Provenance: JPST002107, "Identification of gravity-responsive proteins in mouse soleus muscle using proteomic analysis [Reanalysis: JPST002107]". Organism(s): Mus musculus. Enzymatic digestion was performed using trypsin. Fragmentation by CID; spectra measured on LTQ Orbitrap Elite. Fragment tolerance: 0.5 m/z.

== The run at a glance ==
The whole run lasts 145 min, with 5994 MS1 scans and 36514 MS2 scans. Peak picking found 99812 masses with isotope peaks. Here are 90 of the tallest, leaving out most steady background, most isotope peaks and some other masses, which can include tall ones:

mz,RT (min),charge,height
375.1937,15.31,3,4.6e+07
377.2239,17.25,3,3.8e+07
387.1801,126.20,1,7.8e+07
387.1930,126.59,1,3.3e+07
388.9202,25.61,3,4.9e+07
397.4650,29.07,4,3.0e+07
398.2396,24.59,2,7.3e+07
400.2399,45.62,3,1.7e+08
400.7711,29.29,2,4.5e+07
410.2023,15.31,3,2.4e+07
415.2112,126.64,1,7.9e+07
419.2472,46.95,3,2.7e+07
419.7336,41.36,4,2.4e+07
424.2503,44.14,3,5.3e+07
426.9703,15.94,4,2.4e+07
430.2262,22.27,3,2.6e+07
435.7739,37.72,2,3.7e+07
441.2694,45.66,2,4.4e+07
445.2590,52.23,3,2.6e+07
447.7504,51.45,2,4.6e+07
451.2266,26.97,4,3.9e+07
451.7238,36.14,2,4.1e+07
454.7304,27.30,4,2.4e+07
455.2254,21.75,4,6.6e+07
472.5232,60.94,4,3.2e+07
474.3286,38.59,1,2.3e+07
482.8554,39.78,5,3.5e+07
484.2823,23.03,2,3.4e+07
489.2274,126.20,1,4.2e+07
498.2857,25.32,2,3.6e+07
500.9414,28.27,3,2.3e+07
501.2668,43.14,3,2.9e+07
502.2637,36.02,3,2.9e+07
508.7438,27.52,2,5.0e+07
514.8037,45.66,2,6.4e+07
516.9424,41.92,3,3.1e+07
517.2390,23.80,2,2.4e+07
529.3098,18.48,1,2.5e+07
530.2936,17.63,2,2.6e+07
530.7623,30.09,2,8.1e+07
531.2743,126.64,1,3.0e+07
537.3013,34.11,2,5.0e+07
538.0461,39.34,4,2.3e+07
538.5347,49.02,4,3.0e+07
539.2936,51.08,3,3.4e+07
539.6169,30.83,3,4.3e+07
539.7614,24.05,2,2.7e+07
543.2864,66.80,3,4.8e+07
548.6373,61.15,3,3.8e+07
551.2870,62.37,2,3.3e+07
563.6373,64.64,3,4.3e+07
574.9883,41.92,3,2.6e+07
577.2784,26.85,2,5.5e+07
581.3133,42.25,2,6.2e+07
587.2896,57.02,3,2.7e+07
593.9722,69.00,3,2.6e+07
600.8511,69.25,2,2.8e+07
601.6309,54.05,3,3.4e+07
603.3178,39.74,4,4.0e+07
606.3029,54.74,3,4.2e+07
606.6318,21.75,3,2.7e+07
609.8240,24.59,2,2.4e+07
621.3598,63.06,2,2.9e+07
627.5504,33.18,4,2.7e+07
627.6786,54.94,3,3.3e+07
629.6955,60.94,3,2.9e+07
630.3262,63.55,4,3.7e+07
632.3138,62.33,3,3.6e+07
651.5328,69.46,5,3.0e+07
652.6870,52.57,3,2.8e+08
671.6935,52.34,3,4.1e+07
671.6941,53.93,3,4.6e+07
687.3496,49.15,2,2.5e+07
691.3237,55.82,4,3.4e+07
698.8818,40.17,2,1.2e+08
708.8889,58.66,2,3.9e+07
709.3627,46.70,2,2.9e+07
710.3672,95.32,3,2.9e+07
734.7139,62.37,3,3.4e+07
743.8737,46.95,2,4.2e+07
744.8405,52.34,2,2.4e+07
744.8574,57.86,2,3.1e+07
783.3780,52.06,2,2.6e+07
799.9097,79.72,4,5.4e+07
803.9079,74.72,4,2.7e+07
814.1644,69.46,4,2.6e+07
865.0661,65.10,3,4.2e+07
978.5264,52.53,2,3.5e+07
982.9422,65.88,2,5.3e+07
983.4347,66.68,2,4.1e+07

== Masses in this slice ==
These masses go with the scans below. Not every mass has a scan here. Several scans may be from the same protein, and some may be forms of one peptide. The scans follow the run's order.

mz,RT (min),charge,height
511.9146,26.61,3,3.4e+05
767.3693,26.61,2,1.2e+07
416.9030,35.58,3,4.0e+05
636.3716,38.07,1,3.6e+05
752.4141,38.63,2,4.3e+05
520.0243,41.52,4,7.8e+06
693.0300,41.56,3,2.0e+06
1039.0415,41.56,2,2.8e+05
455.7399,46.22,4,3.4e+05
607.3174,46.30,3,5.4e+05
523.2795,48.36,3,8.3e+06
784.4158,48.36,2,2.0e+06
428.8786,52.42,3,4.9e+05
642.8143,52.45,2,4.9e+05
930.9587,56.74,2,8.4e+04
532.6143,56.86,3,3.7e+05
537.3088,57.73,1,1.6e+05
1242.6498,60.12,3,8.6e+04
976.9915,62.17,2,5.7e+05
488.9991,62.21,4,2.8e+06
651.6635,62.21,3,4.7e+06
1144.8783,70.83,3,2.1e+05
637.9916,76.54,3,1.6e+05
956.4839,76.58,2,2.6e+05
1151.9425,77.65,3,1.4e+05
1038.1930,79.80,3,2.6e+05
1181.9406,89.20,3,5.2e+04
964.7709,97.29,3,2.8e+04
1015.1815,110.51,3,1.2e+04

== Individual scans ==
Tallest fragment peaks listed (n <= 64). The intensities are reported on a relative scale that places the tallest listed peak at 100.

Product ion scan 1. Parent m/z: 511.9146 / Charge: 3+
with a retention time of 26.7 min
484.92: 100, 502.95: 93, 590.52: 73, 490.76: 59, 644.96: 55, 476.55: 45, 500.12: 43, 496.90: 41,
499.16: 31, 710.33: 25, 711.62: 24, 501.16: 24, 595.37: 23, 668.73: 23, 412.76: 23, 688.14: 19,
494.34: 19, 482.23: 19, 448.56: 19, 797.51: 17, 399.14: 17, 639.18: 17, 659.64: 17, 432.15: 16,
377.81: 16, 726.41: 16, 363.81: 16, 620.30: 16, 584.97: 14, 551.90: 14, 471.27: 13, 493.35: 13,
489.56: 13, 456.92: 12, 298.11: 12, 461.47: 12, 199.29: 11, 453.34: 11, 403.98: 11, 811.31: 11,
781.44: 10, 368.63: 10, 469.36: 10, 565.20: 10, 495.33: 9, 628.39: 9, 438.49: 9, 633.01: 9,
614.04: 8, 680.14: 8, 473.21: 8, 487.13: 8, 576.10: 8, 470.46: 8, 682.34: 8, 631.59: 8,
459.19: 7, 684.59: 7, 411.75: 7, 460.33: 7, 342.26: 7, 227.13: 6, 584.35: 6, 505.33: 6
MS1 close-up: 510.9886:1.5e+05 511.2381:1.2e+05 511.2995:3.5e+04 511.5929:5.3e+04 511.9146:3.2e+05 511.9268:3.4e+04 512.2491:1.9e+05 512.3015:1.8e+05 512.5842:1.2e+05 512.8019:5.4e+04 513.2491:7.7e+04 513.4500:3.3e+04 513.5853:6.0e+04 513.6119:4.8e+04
Annotation: {"432.15": "y3", "595.37": "y4", "710.33": "y5", "781.44": "y6", "448.56": "y7(2+)", "576.10": "y10(2+)", "633.01": "y11(2+)", "471.27": "b5", "639.18": "b7", "412.76": "b9(2+)", "551.90": "b11(2+)"}
Peptide: VVANSPANADYQER - 90%

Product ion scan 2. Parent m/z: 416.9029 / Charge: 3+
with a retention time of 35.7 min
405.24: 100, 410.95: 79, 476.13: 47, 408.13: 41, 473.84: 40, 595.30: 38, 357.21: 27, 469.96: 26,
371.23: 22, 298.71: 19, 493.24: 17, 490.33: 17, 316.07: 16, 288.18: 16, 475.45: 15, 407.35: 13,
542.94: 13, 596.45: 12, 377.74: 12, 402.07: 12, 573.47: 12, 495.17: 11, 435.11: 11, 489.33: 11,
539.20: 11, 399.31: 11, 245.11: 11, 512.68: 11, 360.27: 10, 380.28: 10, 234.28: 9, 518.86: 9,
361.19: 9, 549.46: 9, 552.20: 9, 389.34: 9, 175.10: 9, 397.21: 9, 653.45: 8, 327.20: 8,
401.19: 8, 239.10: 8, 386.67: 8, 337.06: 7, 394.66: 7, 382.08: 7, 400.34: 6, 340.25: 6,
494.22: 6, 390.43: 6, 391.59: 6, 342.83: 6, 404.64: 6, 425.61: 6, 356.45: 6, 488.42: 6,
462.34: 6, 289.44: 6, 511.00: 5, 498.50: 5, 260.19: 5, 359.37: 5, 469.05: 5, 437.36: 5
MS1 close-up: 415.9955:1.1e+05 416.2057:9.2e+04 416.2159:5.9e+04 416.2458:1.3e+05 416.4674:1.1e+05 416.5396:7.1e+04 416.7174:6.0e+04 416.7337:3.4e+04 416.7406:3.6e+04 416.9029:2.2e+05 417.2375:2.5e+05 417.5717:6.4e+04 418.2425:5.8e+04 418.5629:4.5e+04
Annotation: {"389.34": "y3", "490.33": "y4", "653.45": "y5", "327.20": "y5(2+)", "377.74": "y6(2+)", "298.71": "b6(2+)", "380.28": "b7(2+)", "371.23": "y3-H2O or b7-H2O(2+)", "410.95": "prec-H2O(3+)"}
Peptide: GRAPLTYTLEK - 95%

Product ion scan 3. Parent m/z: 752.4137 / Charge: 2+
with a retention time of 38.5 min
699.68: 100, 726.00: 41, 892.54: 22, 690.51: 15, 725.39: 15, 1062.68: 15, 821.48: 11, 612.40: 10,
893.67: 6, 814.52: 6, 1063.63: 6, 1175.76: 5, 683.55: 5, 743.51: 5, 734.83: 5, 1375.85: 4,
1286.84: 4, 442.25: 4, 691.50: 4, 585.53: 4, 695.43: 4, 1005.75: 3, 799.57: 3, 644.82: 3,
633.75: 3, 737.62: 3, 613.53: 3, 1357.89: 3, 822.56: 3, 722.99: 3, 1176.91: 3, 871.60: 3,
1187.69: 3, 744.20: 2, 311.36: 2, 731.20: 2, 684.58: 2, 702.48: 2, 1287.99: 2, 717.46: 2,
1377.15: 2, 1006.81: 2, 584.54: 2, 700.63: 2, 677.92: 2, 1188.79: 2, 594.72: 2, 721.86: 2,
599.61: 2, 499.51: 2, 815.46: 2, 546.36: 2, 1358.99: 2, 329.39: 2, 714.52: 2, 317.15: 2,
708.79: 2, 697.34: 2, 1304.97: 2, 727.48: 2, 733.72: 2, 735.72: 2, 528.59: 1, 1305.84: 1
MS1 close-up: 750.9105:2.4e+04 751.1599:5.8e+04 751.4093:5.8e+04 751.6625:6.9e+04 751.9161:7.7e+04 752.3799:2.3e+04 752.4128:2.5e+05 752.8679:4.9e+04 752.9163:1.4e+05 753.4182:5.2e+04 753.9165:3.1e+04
Annotation: {"690.51": "y8", "821.48": "y9", "892.54": "y10", "1005.75": "y11", "1062.68": "y12", "1175.76": "y13", "1375.85": "y15", "442.25": "b4", "612.40": "b6", "683.55": "b7", "814.52": "b8", "871.60": "b9", "1187.69": "b13", "311.36": "b3-H2O", "584.54": "a6", "743.51": "prec-H2O(2+)", "613.53": "b6 iso1", "684.58": "b7 iso1", "691.50": "y8 iso1", "815.46": "b8 iso1", "822.56": "y9 iso1", "893.67": "y10 iso1", "1006.81": "y11 iso1", "1063.63": "y12 iso1", "1176.91": "y13 iso1", "1188.79": "b13 iso1"}
Peptide: KAEIGIAMGSGTAVAK - 99%

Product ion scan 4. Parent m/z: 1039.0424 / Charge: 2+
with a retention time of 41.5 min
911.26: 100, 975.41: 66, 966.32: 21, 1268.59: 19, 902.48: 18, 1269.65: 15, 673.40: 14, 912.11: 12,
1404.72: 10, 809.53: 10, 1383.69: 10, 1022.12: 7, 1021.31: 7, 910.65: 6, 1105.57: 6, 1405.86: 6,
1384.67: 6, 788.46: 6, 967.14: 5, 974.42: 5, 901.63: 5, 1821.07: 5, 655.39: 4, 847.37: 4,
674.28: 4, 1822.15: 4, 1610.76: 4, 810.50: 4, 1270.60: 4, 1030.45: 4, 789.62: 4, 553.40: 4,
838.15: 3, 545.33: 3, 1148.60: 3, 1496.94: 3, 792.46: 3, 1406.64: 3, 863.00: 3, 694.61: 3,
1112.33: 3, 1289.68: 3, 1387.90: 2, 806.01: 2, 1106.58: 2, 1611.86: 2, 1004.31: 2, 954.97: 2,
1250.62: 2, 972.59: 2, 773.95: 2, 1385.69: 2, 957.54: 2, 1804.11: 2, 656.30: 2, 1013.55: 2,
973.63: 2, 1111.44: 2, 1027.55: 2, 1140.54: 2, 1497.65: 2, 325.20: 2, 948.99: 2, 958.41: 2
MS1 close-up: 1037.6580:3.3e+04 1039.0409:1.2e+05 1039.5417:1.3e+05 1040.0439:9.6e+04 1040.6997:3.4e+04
Annotation: {"545.33": "y4", "673.40": "y5", "788.46": "y6", "974.42": "y8", "1105.57": "y9", "1268.59": "y10", "1383.69": "y11", "1610.76": "y13", "806.01": "y13(2+)", "911.26": "y15(2+)", "975.41": "y16(2+)", "694.61": "b6", "809.53": "b7", "972.59": "b8", "1289.68": "b11", "1404.72": "b12", "655.39": "y5-H2O", "957.54": "y8-NH3", "1250.62": "y10-H2O", "792.46": "b7-NH3", "966.32": "b16(2+) or y16-H2O(2+)", "656.30": "y5-H2O iso1", "674.28": "y5 iso1", "810.50": "b7 iso1", "1106.58": "y9 iso1", "1269.65": "y10 iso1", "1384.67": "y11 iso1", "1405.86": "b12 iso1", "1611.86": "y13 iso1"}
Peptide: KKPLNIDYMGEDQLREK - 99%

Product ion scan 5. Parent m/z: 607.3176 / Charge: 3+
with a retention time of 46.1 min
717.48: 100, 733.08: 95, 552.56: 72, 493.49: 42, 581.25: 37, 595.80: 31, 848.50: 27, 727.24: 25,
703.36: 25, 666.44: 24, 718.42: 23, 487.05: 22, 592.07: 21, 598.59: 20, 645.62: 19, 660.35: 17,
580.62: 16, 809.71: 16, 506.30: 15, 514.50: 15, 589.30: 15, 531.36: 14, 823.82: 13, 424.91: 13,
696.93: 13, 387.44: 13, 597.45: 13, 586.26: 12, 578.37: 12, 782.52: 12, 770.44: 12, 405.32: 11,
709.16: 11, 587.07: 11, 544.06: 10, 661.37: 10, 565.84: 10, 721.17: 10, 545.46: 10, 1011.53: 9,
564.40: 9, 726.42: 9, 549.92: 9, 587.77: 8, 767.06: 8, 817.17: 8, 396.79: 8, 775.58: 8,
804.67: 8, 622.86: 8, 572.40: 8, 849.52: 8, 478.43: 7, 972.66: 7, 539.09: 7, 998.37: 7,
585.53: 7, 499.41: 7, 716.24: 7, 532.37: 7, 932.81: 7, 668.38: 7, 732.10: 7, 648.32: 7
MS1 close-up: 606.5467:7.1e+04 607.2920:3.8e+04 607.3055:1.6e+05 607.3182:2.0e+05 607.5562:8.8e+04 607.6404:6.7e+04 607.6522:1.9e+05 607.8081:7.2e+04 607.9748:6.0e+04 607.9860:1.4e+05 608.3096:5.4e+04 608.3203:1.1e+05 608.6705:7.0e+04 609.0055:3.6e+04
Against scan 4, the neutral mass is about 257.14 Da lighter. Shared peaks include that scan's b7 and b8. Moved by the same mass, divided by the ion's charge: that scan's y6 to 531.36 (y4 here), y8 to 717.48 (y6 here), y9 to 848.50 (y7 here), y10 to 1011.53 (y8 here), y15(2+) to 782.52 (y13(2+) here).
Annotation: {"531.36": "y4", "660.35": "y5", "717.48": "y6", "848.50": "y7", "424.91": "y7(2+)", "1011.53": "y8", "506.30": "y8(2+)", "782.52": "y13(2+)", "809.71": "b7", "405.32": "b7(2+)", "972.66": "b8", "487.05": "b8(2+)", "552.56": "b9(2+)", "645.62": "b11(2+)", "767.06": "b13(2+)", "823.82": "b14(2+)", "668.38": "y11-H2O(2+)", "581.25": "b10(2+) or b5", "718.42": "y6 iso1", "849.52": "y7 iso1"}
Peptide: KKPLNIDYMGEDQLR - 99%

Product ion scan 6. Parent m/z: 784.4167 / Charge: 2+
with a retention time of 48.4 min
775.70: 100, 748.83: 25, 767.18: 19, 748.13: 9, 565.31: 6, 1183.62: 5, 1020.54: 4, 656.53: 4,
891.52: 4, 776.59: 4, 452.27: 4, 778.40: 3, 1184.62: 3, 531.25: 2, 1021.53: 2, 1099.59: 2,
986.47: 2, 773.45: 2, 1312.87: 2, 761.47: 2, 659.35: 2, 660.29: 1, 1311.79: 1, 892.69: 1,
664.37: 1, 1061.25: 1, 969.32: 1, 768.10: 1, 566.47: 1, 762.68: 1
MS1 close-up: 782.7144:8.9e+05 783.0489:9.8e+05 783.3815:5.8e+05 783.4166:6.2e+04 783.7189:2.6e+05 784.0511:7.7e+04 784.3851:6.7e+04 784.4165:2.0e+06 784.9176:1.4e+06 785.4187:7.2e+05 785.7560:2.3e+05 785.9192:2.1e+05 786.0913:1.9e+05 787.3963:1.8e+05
Annotation: {"452.27": "y3", "565.31": "y4", "664.37": "y5", "778.40": "y6", "891.52": "y7", "1020.54": "y8", "1183.62": "y9", "656.53": "y10(2+)", "531.25": "b4-NH3", "659.35": "b5-H2O", "986.47": "b8-NH3", "1099.59": "b9-NH3", "775.70": "prec-H2O(2+)", "566.47": "y4 iso1", "892.69": "y7 iso1", "1021.53": "y8 iso1", "1184.62": "y9 iso1"}
Peptide: QQKYEINVLYNR - 99%

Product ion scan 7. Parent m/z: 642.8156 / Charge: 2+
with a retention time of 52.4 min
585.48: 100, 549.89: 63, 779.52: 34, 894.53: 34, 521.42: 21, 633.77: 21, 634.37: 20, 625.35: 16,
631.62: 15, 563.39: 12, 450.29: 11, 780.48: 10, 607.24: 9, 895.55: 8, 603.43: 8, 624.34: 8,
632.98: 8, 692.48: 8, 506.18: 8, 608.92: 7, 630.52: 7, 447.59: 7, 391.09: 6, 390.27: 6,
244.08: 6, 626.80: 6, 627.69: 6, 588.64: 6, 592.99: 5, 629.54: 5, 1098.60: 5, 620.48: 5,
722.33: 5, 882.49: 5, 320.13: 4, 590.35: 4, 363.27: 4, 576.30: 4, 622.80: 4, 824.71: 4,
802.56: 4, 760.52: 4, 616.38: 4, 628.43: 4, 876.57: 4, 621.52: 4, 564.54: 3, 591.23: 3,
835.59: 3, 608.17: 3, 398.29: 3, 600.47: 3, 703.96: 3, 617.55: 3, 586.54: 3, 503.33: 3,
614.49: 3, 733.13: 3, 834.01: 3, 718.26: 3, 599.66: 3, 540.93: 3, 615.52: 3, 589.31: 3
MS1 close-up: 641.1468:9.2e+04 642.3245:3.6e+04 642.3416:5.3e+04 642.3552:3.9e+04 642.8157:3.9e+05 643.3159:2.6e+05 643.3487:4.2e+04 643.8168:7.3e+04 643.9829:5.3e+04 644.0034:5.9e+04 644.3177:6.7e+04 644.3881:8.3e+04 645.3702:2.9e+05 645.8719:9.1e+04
Annotation: {"450.29": "y3", "563.39": "y4", "692.48": "y5", "779.52": "y6", "390.27": "y6(2+)", "894.53": "y7", "521.42": "y8(2+)", "1098.60": "y9", "549.89": "y9(2+)", "585.48": "y10(2+)", "244.08": "b3", "391.09": "b4", "506.18": "b5", "722.33": "b7", "876.57": "y7-H2O", "363.27": "a4", "633.77": "prec-H2O(2+)", "564.54": "y4 iso1", "780.48": "y6 iso1", "895.55": "y7 iso1"}
Peptide: DAGFDSEIFKR - 99%

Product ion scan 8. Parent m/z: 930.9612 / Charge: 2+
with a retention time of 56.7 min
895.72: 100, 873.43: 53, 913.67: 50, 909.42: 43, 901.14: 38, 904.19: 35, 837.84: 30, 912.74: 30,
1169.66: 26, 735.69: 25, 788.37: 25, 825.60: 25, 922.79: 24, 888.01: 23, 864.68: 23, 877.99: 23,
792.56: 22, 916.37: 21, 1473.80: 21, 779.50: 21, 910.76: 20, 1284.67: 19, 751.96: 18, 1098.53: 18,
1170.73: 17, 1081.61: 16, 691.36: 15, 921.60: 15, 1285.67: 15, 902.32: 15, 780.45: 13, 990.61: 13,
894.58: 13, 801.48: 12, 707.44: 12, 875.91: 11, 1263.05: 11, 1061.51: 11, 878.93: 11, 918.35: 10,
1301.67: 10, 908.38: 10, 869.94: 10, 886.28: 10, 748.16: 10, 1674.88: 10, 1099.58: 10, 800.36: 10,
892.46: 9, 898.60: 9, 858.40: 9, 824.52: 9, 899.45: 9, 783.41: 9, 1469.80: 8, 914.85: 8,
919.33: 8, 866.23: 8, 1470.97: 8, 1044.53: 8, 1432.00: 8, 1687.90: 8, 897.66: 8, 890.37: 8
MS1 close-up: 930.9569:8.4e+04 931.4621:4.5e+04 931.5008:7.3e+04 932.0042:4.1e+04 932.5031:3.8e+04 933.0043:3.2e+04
Annotation: no ion series assigned
Peptide: unknown

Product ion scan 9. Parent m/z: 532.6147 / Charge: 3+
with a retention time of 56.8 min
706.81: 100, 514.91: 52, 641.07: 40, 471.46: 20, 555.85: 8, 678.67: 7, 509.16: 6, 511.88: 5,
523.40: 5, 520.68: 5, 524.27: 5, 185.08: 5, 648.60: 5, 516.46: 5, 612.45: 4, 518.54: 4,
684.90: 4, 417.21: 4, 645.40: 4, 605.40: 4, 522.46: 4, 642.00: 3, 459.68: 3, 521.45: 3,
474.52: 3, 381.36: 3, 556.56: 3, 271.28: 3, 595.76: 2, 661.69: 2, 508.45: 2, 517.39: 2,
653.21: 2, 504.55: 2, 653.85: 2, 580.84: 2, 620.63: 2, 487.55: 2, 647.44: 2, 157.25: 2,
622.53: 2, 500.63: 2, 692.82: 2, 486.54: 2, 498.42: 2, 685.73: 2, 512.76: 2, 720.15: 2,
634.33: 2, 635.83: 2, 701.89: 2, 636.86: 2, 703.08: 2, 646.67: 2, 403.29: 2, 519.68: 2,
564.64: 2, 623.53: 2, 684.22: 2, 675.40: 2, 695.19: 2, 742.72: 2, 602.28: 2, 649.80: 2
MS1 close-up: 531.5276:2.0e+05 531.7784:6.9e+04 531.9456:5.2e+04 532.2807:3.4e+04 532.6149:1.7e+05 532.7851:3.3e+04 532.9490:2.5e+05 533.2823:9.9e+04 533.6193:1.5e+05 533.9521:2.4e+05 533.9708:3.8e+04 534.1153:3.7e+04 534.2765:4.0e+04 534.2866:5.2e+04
Annotation: {"647.44": "y5", "555.85": "y9(2+)", "612.45": "y10(2+)", "641.07": "y11(2+)", "706.81": "y12(2+)", "471.46": "y12(3+)", "185.08": "b2"}
Peptide: ALMGLYN[Deamidated]GQVLC[Carbamidomethyl]KK - 75%; else ALMGLYNGQ[Deamidated]VLC[Carbamidomethyl]KK - 20%

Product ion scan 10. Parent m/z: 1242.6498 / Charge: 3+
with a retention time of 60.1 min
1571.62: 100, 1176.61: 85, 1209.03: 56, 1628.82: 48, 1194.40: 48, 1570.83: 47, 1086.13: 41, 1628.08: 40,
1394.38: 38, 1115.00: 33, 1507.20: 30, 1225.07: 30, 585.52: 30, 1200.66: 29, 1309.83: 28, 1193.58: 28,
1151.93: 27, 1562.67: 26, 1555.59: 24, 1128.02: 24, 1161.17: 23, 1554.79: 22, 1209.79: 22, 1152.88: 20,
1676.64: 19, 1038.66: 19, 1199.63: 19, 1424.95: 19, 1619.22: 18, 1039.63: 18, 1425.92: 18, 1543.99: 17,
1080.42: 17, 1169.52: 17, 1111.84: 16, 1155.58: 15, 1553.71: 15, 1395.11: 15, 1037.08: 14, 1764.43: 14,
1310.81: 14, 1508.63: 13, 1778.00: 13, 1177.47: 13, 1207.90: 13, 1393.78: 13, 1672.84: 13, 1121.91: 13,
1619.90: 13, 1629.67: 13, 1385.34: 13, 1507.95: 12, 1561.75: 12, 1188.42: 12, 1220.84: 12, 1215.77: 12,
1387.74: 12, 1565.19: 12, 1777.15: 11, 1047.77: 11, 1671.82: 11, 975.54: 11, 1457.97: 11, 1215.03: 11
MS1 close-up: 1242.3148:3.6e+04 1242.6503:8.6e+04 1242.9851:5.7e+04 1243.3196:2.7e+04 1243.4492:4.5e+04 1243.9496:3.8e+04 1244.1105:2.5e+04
Annotation: {"585.52": "y5", "1038.66": "y9", "1151.93": "y10", "1309.83": "y12", "1424.95": "y13", "975.54": "y18(2+)", "1393.78": "y24(2+)", "1543.99": "y27(2+)", "1628.08": "y29(2+)", "1671.82": "y30(2+)", "1115.00": "y30(3+)", "1176.61": "y32(3+)", "1777.15": "b16", "1209.03": "b22(2+)", "1387.74": "b26(2+)", "1507.20": "b28(2+)", "1570.83": "b29(2+)", "1152.88": "y10 iso1", "1310.81": "y12 iso1", "1425.92": "y13 iso1", "1778.00": "b16 iso1"}
Peptide: VVANSPANADYQERFNPSVLKDSALSTHKPIEVK as its M+1 isotope - 40%; else VVANSPANADYQERFN[Deamidated]PSVLKDSALSTHKPIEVK - 10%; else VVANSPAN[Deamidated]ADYQERFNPSVLKDSALSTHKPIEVK - 10%; else VVANSPANADYQ[Deamidated]ERFNPSVLKDSALSTHKPIEVK - 5%

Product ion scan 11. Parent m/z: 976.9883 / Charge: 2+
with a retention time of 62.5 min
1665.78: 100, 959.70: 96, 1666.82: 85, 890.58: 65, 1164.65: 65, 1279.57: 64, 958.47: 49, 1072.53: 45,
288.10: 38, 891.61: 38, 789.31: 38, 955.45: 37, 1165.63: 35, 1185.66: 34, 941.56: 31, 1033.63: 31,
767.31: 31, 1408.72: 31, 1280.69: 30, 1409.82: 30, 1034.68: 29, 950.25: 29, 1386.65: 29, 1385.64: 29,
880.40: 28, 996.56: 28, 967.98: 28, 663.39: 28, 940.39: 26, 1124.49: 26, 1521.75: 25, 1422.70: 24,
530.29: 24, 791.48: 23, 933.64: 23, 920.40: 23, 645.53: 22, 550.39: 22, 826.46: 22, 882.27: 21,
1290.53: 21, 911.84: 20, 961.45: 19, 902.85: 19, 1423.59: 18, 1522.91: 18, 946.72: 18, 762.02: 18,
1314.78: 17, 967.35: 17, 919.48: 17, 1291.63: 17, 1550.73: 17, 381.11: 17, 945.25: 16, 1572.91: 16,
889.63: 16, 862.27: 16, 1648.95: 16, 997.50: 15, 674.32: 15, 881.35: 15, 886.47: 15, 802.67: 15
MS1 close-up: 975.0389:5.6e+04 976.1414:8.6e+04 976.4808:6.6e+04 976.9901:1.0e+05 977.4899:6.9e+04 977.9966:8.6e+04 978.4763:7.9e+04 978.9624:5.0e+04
Annotation: {"288.10": "y2", "550.39": "y4", "663.39": "y5", "791.48": "y6", "919.48": "y7", "1033.63": "y8", "1164.65": "y9", "1279.57": "y10", "1408.72": "y11", "1521.75": "y12", "933.64": "y15(2+)", "674.32": "b6", "789.31": "b7", "920.40": "b8", "1290.53": "b11", "1550.73": "b13", "1665.78": "b14", "1385.64": "b12-H2O", "1386.65": "b12-NH3", "967.98": "prec-H2O(2+)", "1165.63": "y9 iso1", "1280.69": "y10 iso1", "1291.63": "b11 iso1", "1409.82": "y11 iso1", "1522.91": "y12 iso1", "1666.82": "b14 iso1"}
Peptide: SSKELEDMNQKLFDLR - 99%

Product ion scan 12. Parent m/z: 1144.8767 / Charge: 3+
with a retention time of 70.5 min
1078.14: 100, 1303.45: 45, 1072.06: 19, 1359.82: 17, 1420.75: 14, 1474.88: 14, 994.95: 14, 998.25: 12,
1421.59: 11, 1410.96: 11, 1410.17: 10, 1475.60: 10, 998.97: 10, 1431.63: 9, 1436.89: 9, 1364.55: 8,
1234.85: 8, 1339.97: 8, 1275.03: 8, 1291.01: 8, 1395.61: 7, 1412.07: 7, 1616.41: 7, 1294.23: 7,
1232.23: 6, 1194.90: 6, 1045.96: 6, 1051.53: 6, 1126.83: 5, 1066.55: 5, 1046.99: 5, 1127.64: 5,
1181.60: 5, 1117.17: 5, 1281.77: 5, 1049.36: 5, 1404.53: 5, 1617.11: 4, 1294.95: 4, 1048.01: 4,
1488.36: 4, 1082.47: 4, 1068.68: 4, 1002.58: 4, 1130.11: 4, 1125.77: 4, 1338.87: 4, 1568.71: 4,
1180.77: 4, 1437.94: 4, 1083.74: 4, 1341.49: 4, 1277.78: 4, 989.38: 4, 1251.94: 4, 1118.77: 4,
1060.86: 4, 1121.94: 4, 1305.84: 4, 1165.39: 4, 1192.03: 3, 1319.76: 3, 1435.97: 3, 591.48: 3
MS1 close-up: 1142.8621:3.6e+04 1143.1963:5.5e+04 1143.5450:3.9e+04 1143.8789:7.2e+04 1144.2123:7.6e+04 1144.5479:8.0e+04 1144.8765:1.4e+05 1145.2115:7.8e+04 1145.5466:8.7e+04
Annotation: {"1068.68": "y9", "1181.60": "y10", "994.95": "y17(2+)", "1303.45": "y23(2+)", "1410.96": "y25(2+)", "1474.88": "y26(2+)", "1078.14": "y29(3+)"}
Peptide: SLPSVETLGC[Carbamidomethyl]TSVIC[Carbamidomethyl]SDK[Carboxymethyl]TGTLTTNQMSVC[Carbamidomethyl]K - 65%

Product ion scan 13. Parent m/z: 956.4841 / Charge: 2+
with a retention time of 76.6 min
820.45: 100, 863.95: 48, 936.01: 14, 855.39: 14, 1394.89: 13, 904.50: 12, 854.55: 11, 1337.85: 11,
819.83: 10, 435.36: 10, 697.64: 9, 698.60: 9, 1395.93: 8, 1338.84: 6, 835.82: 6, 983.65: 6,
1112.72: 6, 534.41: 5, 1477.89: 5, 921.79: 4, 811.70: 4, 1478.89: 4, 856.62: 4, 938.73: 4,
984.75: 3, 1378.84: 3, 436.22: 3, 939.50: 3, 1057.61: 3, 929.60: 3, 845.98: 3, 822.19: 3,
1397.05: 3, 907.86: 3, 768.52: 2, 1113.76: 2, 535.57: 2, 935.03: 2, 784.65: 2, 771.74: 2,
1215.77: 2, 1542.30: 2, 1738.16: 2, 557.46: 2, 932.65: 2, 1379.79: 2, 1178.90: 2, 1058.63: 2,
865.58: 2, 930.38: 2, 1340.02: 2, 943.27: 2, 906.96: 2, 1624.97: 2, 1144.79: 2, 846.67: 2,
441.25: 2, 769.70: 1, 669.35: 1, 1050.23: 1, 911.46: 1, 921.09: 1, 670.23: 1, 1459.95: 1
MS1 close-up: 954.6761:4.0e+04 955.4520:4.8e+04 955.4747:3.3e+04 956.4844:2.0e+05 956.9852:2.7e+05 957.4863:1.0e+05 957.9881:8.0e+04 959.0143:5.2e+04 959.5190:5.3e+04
Annotation: {"435.36": "y3", "534.41": "y4", "697.64": "y5", "768.52": "y6", "855.39": "y7", "983.65": "y8", "1112.72": "y9", "1337.85": "y11", "1394.89": "y12", "819.83": "y14(2+)", "929.60": "b9", "1057.61": "b10", "1378.84": "b13", "1477.89": "b14", "854.55": "y15-H2O(2+)", "436.22": "y3 iso1", "535.57": "y4 iso1", "769.70": "y6 iso1", "984.75": "y8 iso1", "1058.63": "b10 iso1", "1113.76": "y9 iso1", "1338.84": "y11 iso1", "1379.79": "b13 iso1", "1395.93": "y12 iso1", "1478.89": "b14 iso1"}
Peptide: VSSPFGPQEQSAYVFIR - 99%

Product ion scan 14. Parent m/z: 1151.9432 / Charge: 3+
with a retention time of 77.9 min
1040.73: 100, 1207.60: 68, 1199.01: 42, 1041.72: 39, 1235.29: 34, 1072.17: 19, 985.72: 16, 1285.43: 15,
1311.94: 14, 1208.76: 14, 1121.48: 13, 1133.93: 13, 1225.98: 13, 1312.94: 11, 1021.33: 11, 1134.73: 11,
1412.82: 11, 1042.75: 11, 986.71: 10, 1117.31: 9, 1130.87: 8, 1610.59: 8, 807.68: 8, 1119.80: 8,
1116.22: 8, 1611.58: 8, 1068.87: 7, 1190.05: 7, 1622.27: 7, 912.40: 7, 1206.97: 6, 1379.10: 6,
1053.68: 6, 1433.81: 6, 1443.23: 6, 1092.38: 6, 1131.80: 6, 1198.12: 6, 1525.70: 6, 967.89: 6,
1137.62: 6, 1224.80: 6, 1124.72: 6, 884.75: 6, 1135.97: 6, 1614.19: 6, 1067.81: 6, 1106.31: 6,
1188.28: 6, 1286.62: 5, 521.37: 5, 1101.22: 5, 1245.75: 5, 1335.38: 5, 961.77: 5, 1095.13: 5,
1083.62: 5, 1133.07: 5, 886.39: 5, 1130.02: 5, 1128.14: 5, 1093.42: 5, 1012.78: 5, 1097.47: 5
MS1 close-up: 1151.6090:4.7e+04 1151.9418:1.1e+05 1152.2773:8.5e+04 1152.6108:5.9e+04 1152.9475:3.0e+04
Annotation: {"1040.73": "y10", "1224.80": "y12", "1311.94": "y13", "1412.82": "y14", "1053.68": "y20(2+)", "1235.29": "y23(2+)", "1335.38": "y25(2+)", "1379.10": "y26(2+)", "884.75": "b8", "985.72": "b9", "1072.17": "b19(2+)", "1207.60": "b22(2+)", "1433.81": "b26(2+)", "1199.01": "b22-H2O(2+)", "986.71": "b9 iso1", "1041.72": "y10 iso1"}
Peptide: VLKEVESVTPEHC[Carbamidomethyl]IFASN[Deamidated]TSALPINQIAAVSK - 50%

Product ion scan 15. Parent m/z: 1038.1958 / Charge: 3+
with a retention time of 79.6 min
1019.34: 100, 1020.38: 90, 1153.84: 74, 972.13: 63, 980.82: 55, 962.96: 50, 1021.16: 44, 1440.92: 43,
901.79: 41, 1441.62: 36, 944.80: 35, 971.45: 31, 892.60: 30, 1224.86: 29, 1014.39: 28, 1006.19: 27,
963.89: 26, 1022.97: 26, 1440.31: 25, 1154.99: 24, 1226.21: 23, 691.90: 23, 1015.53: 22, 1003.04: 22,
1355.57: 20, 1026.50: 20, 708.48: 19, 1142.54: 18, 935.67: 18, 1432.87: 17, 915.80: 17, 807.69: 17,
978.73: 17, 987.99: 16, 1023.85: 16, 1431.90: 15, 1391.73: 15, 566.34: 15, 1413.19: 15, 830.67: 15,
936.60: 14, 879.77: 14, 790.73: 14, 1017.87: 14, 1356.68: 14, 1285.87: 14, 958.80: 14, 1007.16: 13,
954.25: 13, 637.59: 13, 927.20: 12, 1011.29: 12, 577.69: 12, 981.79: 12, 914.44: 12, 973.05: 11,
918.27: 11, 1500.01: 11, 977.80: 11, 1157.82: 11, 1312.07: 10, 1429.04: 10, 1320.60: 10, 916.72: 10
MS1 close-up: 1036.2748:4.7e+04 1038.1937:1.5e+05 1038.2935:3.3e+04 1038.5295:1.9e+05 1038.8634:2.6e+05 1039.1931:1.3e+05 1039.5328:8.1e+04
Annotation: {"830.67": "y8", "1153.84": "y11", "1224.86": "y12", "807.69": "y16(2+)", "901.79": "b16(2+)", "944.80": "b17(2+)", "980.82": "b18(2+)", "1142.54": "b21(2+)", "1355.57": "b25(2+)", "1440.31": "b27(2+)", "892.60": "b16-H2O(2+)", "971.45": "b18-H2O(2+)", "1154.99": "y11 iso1"}
Peptide: EVESVTPEHC[Carbamidomethyl]IFASNTSALPINQIAAVSK - 90%

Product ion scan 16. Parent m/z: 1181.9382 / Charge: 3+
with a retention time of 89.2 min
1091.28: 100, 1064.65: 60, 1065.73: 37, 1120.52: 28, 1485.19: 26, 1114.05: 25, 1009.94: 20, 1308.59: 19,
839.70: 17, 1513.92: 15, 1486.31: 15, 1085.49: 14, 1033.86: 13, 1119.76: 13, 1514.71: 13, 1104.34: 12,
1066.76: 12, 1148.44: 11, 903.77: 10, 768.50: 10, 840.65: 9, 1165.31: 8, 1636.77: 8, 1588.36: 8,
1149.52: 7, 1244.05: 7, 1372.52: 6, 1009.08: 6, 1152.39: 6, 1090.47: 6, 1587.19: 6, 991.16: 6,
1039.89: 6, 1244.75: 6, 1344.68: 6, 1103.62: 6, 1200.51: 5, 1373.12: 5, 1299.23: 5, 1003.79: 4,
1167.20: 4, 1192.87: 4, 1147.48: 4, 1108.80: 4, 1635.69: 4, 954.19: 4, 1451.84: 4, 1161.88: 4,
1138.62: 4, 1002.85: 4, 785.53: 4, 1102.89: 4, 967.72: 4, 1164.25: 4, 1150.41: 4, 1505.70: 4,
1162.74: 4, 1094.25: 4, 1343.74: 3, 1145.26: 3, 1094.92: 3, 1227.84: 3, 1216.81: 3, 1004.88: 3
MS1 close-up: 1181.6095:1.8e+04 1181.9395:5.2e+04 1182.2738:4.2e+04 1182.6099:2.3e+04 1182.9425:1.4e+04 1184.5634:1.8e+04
Annotation: no ion series assigned
Peptide: unassigned

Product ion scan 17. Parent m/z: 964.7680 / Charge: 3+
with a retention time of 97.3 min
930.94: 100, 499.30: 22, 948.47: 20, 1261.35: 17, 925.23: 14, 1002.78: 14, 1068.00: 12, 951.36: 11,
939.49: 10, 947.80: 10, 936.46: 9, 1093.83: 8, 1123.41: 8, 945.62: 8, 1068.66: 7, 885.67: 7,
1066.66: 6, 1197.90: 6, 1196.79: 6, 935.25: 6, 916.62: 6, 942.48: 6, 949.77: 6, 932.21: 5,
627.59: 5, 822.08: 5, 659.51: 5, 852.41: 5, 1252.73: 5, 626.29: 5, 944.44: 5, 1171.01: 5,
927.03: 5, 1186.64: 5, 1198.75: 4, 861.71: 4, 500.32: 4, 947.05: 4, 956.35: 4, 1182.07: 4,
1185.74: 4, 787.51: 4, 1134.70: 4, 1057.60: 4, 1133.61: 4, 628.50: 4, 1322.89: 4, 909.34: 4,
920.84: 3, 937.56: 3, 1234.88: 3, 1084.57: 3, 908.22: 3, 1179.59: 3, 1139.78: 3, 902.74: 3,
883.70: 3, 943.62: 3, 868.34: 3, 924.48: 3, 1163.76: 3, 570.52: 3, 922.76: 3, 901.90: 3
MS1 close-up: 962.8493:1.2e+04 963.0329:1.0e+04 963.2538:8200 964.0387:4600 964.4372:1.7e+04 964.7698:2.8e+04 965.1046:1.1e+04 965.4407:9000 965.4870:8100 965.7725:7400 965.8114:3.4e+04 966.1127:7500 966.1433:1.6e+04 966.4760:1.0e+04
Annotation: {"499.30": "y5", "885.67": "b10", "1068.00": "b22(2+)", "1002.78": "y9-H2O", "500.32": "y5 iso1"}
Peptide: AGGAESGPEEDALSLGAEAC[Carbamidomethyl]N[Deamidated]FMQPLGGR - 30%

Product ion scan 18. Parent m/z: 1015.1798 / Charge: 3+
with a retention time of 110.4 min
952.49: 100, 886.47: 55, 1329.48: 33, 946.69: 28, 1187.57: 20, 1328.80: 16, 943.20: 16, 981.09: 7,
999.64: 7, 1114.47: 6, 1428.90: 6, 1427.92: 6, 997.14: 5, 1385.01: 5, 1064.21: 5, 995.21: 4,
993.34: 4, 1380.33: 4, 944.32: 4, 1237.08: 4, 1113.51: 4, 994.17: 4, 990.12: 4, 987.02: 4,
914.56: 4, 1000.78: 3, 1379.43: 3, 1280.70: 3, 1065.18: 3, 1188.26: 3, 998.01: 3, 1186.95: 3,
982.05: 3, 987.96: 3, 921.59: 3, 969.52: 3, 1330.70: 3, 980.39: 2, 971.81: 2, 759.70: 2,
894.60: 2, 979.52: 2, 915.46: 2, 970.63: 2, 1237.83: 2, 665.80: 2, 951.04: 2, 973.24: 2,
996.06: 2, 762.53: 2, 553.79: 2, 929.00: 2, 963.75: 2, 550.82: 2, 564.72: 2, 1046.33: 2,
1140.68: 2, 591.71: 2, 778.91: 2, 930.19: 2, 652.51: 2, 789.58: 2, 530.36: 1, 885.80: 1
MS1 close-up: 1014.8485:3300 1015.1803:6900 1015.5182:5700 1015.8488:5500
Annotation: {"943.20": "y17(2+)", "1064.21": "y19(2+)", "1113.51": "y20(2+)", "1328.80": "y24(2+)", "886.47": "y24(3+)", "1379.43": "y25(2+)", "1427.92": "y26(2+)", "952.49": "y26(3+)", "1187.57": "y21(2+) or a12"}
Peptide: TSPTPSVFVELGEEELEAVTARPEAVER as its M+1 isotope - 35%

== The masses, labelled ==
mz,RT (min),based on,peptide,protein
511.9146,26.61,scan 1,VVANSPANADYQER,Ldb3 (or a close relative)
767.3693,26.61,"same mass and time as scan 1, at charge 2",VVANSPANADYQER,Ldb3 (or a close relative)
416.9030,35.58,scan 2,GRAPLTYTLEK,Myom3
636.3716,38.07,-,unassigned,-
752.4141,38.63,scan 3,KAEIGIAMGSGTAVAK,Atp2a1 (or a close relative)
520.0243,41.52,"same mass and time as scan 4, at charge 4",KKPLNIDYMGEDQLREK,Tnnt1
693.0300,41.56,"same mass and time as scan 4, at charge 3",KKPLNIDYMGEDQLREK,Tnnt1
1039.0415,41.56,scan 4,KKPLNIDYMGEDQLREK,Tnnt1
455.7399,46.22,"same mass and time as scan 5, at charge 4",KKPLNIDYMGEDQLR,Tnnt1
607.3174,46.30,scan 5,KKPLNIDYMGEDQLR,Tnnt1
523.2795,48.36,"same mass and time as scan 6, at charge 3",QQKYEINVLYNR,Tnnt1
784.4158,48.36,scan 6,QQKYEINVLYNR,Tnnt1
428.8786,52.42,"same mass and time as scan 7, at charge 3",DAGFDSEIFKR,Myom3
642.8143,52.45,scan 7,DAGFDSEIFKR,Myom3
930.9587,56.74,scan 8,unassigned,-
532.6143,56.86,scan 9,ALMGLYN[Deamidated]GQVLC[Carbamidomethyl]KK (site uncertain),Hadha
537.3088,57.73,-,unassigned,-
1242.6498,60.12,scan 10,VVANSPANADYQERFNPSVLKDSALSTHKPIEVK as its M+1 isotope (only a guess),"Ldb3 (or a close relative), if the peptide is right"
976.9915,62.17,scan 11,SSKELEDMNQKLFDLR,Tnni2
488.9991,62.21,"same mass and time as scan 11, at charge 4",SSKELEDMNQKLFDLR,Tnni2
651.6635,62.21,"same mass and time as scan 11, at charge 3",SSKELEDMNQKLFDLR,Tnni2
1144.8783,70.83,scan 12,SLPSVETLGC[Carbamidomethyl]TSVIC[Carbamidomethyl]SDK[Carboxymethyl]TGTLTTNQMSVC[Carbamidomethyl]K (uncertain),"Atp2a1, if the peptide is right"
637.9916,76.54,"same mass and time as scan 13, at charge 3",VSSPFGPQEQSAYVFIR,Myom3
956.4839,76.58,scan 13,VSSPFGPQEQSAYVFIR,Myom3
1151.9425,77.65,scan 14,VLKEVESVTPEHC[Carbamidomethyl]IFASN[Deamidated]TSALPINQIAAVSK (only a guess),"Hadha, if the peptide is right"
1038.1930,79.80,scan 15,EVESVTPEHC[Carbamidomethyl]IFASNTSALPINQIAAVSK,Hadha
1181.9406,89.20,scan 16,unassigned,-
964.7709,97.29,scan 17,AGGAESGPEEDALSLGAEAC[Carbamidomethyl]N[Deamidated]FMQPLGGR (only a guess),"Synpo2l, if the peptide is right"
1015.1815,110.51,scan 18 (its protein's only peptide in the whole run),TSPTPSVFVELGEEELEAVTARPEAVER as its M+1 isotope (only a guess),"Bcl2l13, if the peptide is right (rests on one peptide)"

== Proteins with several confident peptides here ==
- Scans 2, 7 and 13: 3 peptides of Myomesin-3 (Myom3, A2ABU4). These scans cover residues 254-264, 348-364 and 529-539 of its 1439 residues.
- Scans 4, 5 and 6: 3 peptides of Troponin T, slow skeletal muscle (Tnnt1, O88346). These scans cover residues 190-206 and 230-241 of its 262 residues.
- Scans 9 and 15: 2 peptides of Trifunctional enzyme subunit alpha, mitochondrial (Hadha, Q8BMS1). These scans cover residues 338-351 and 461-489 of its 763 residues. Scan 14 may belong here too.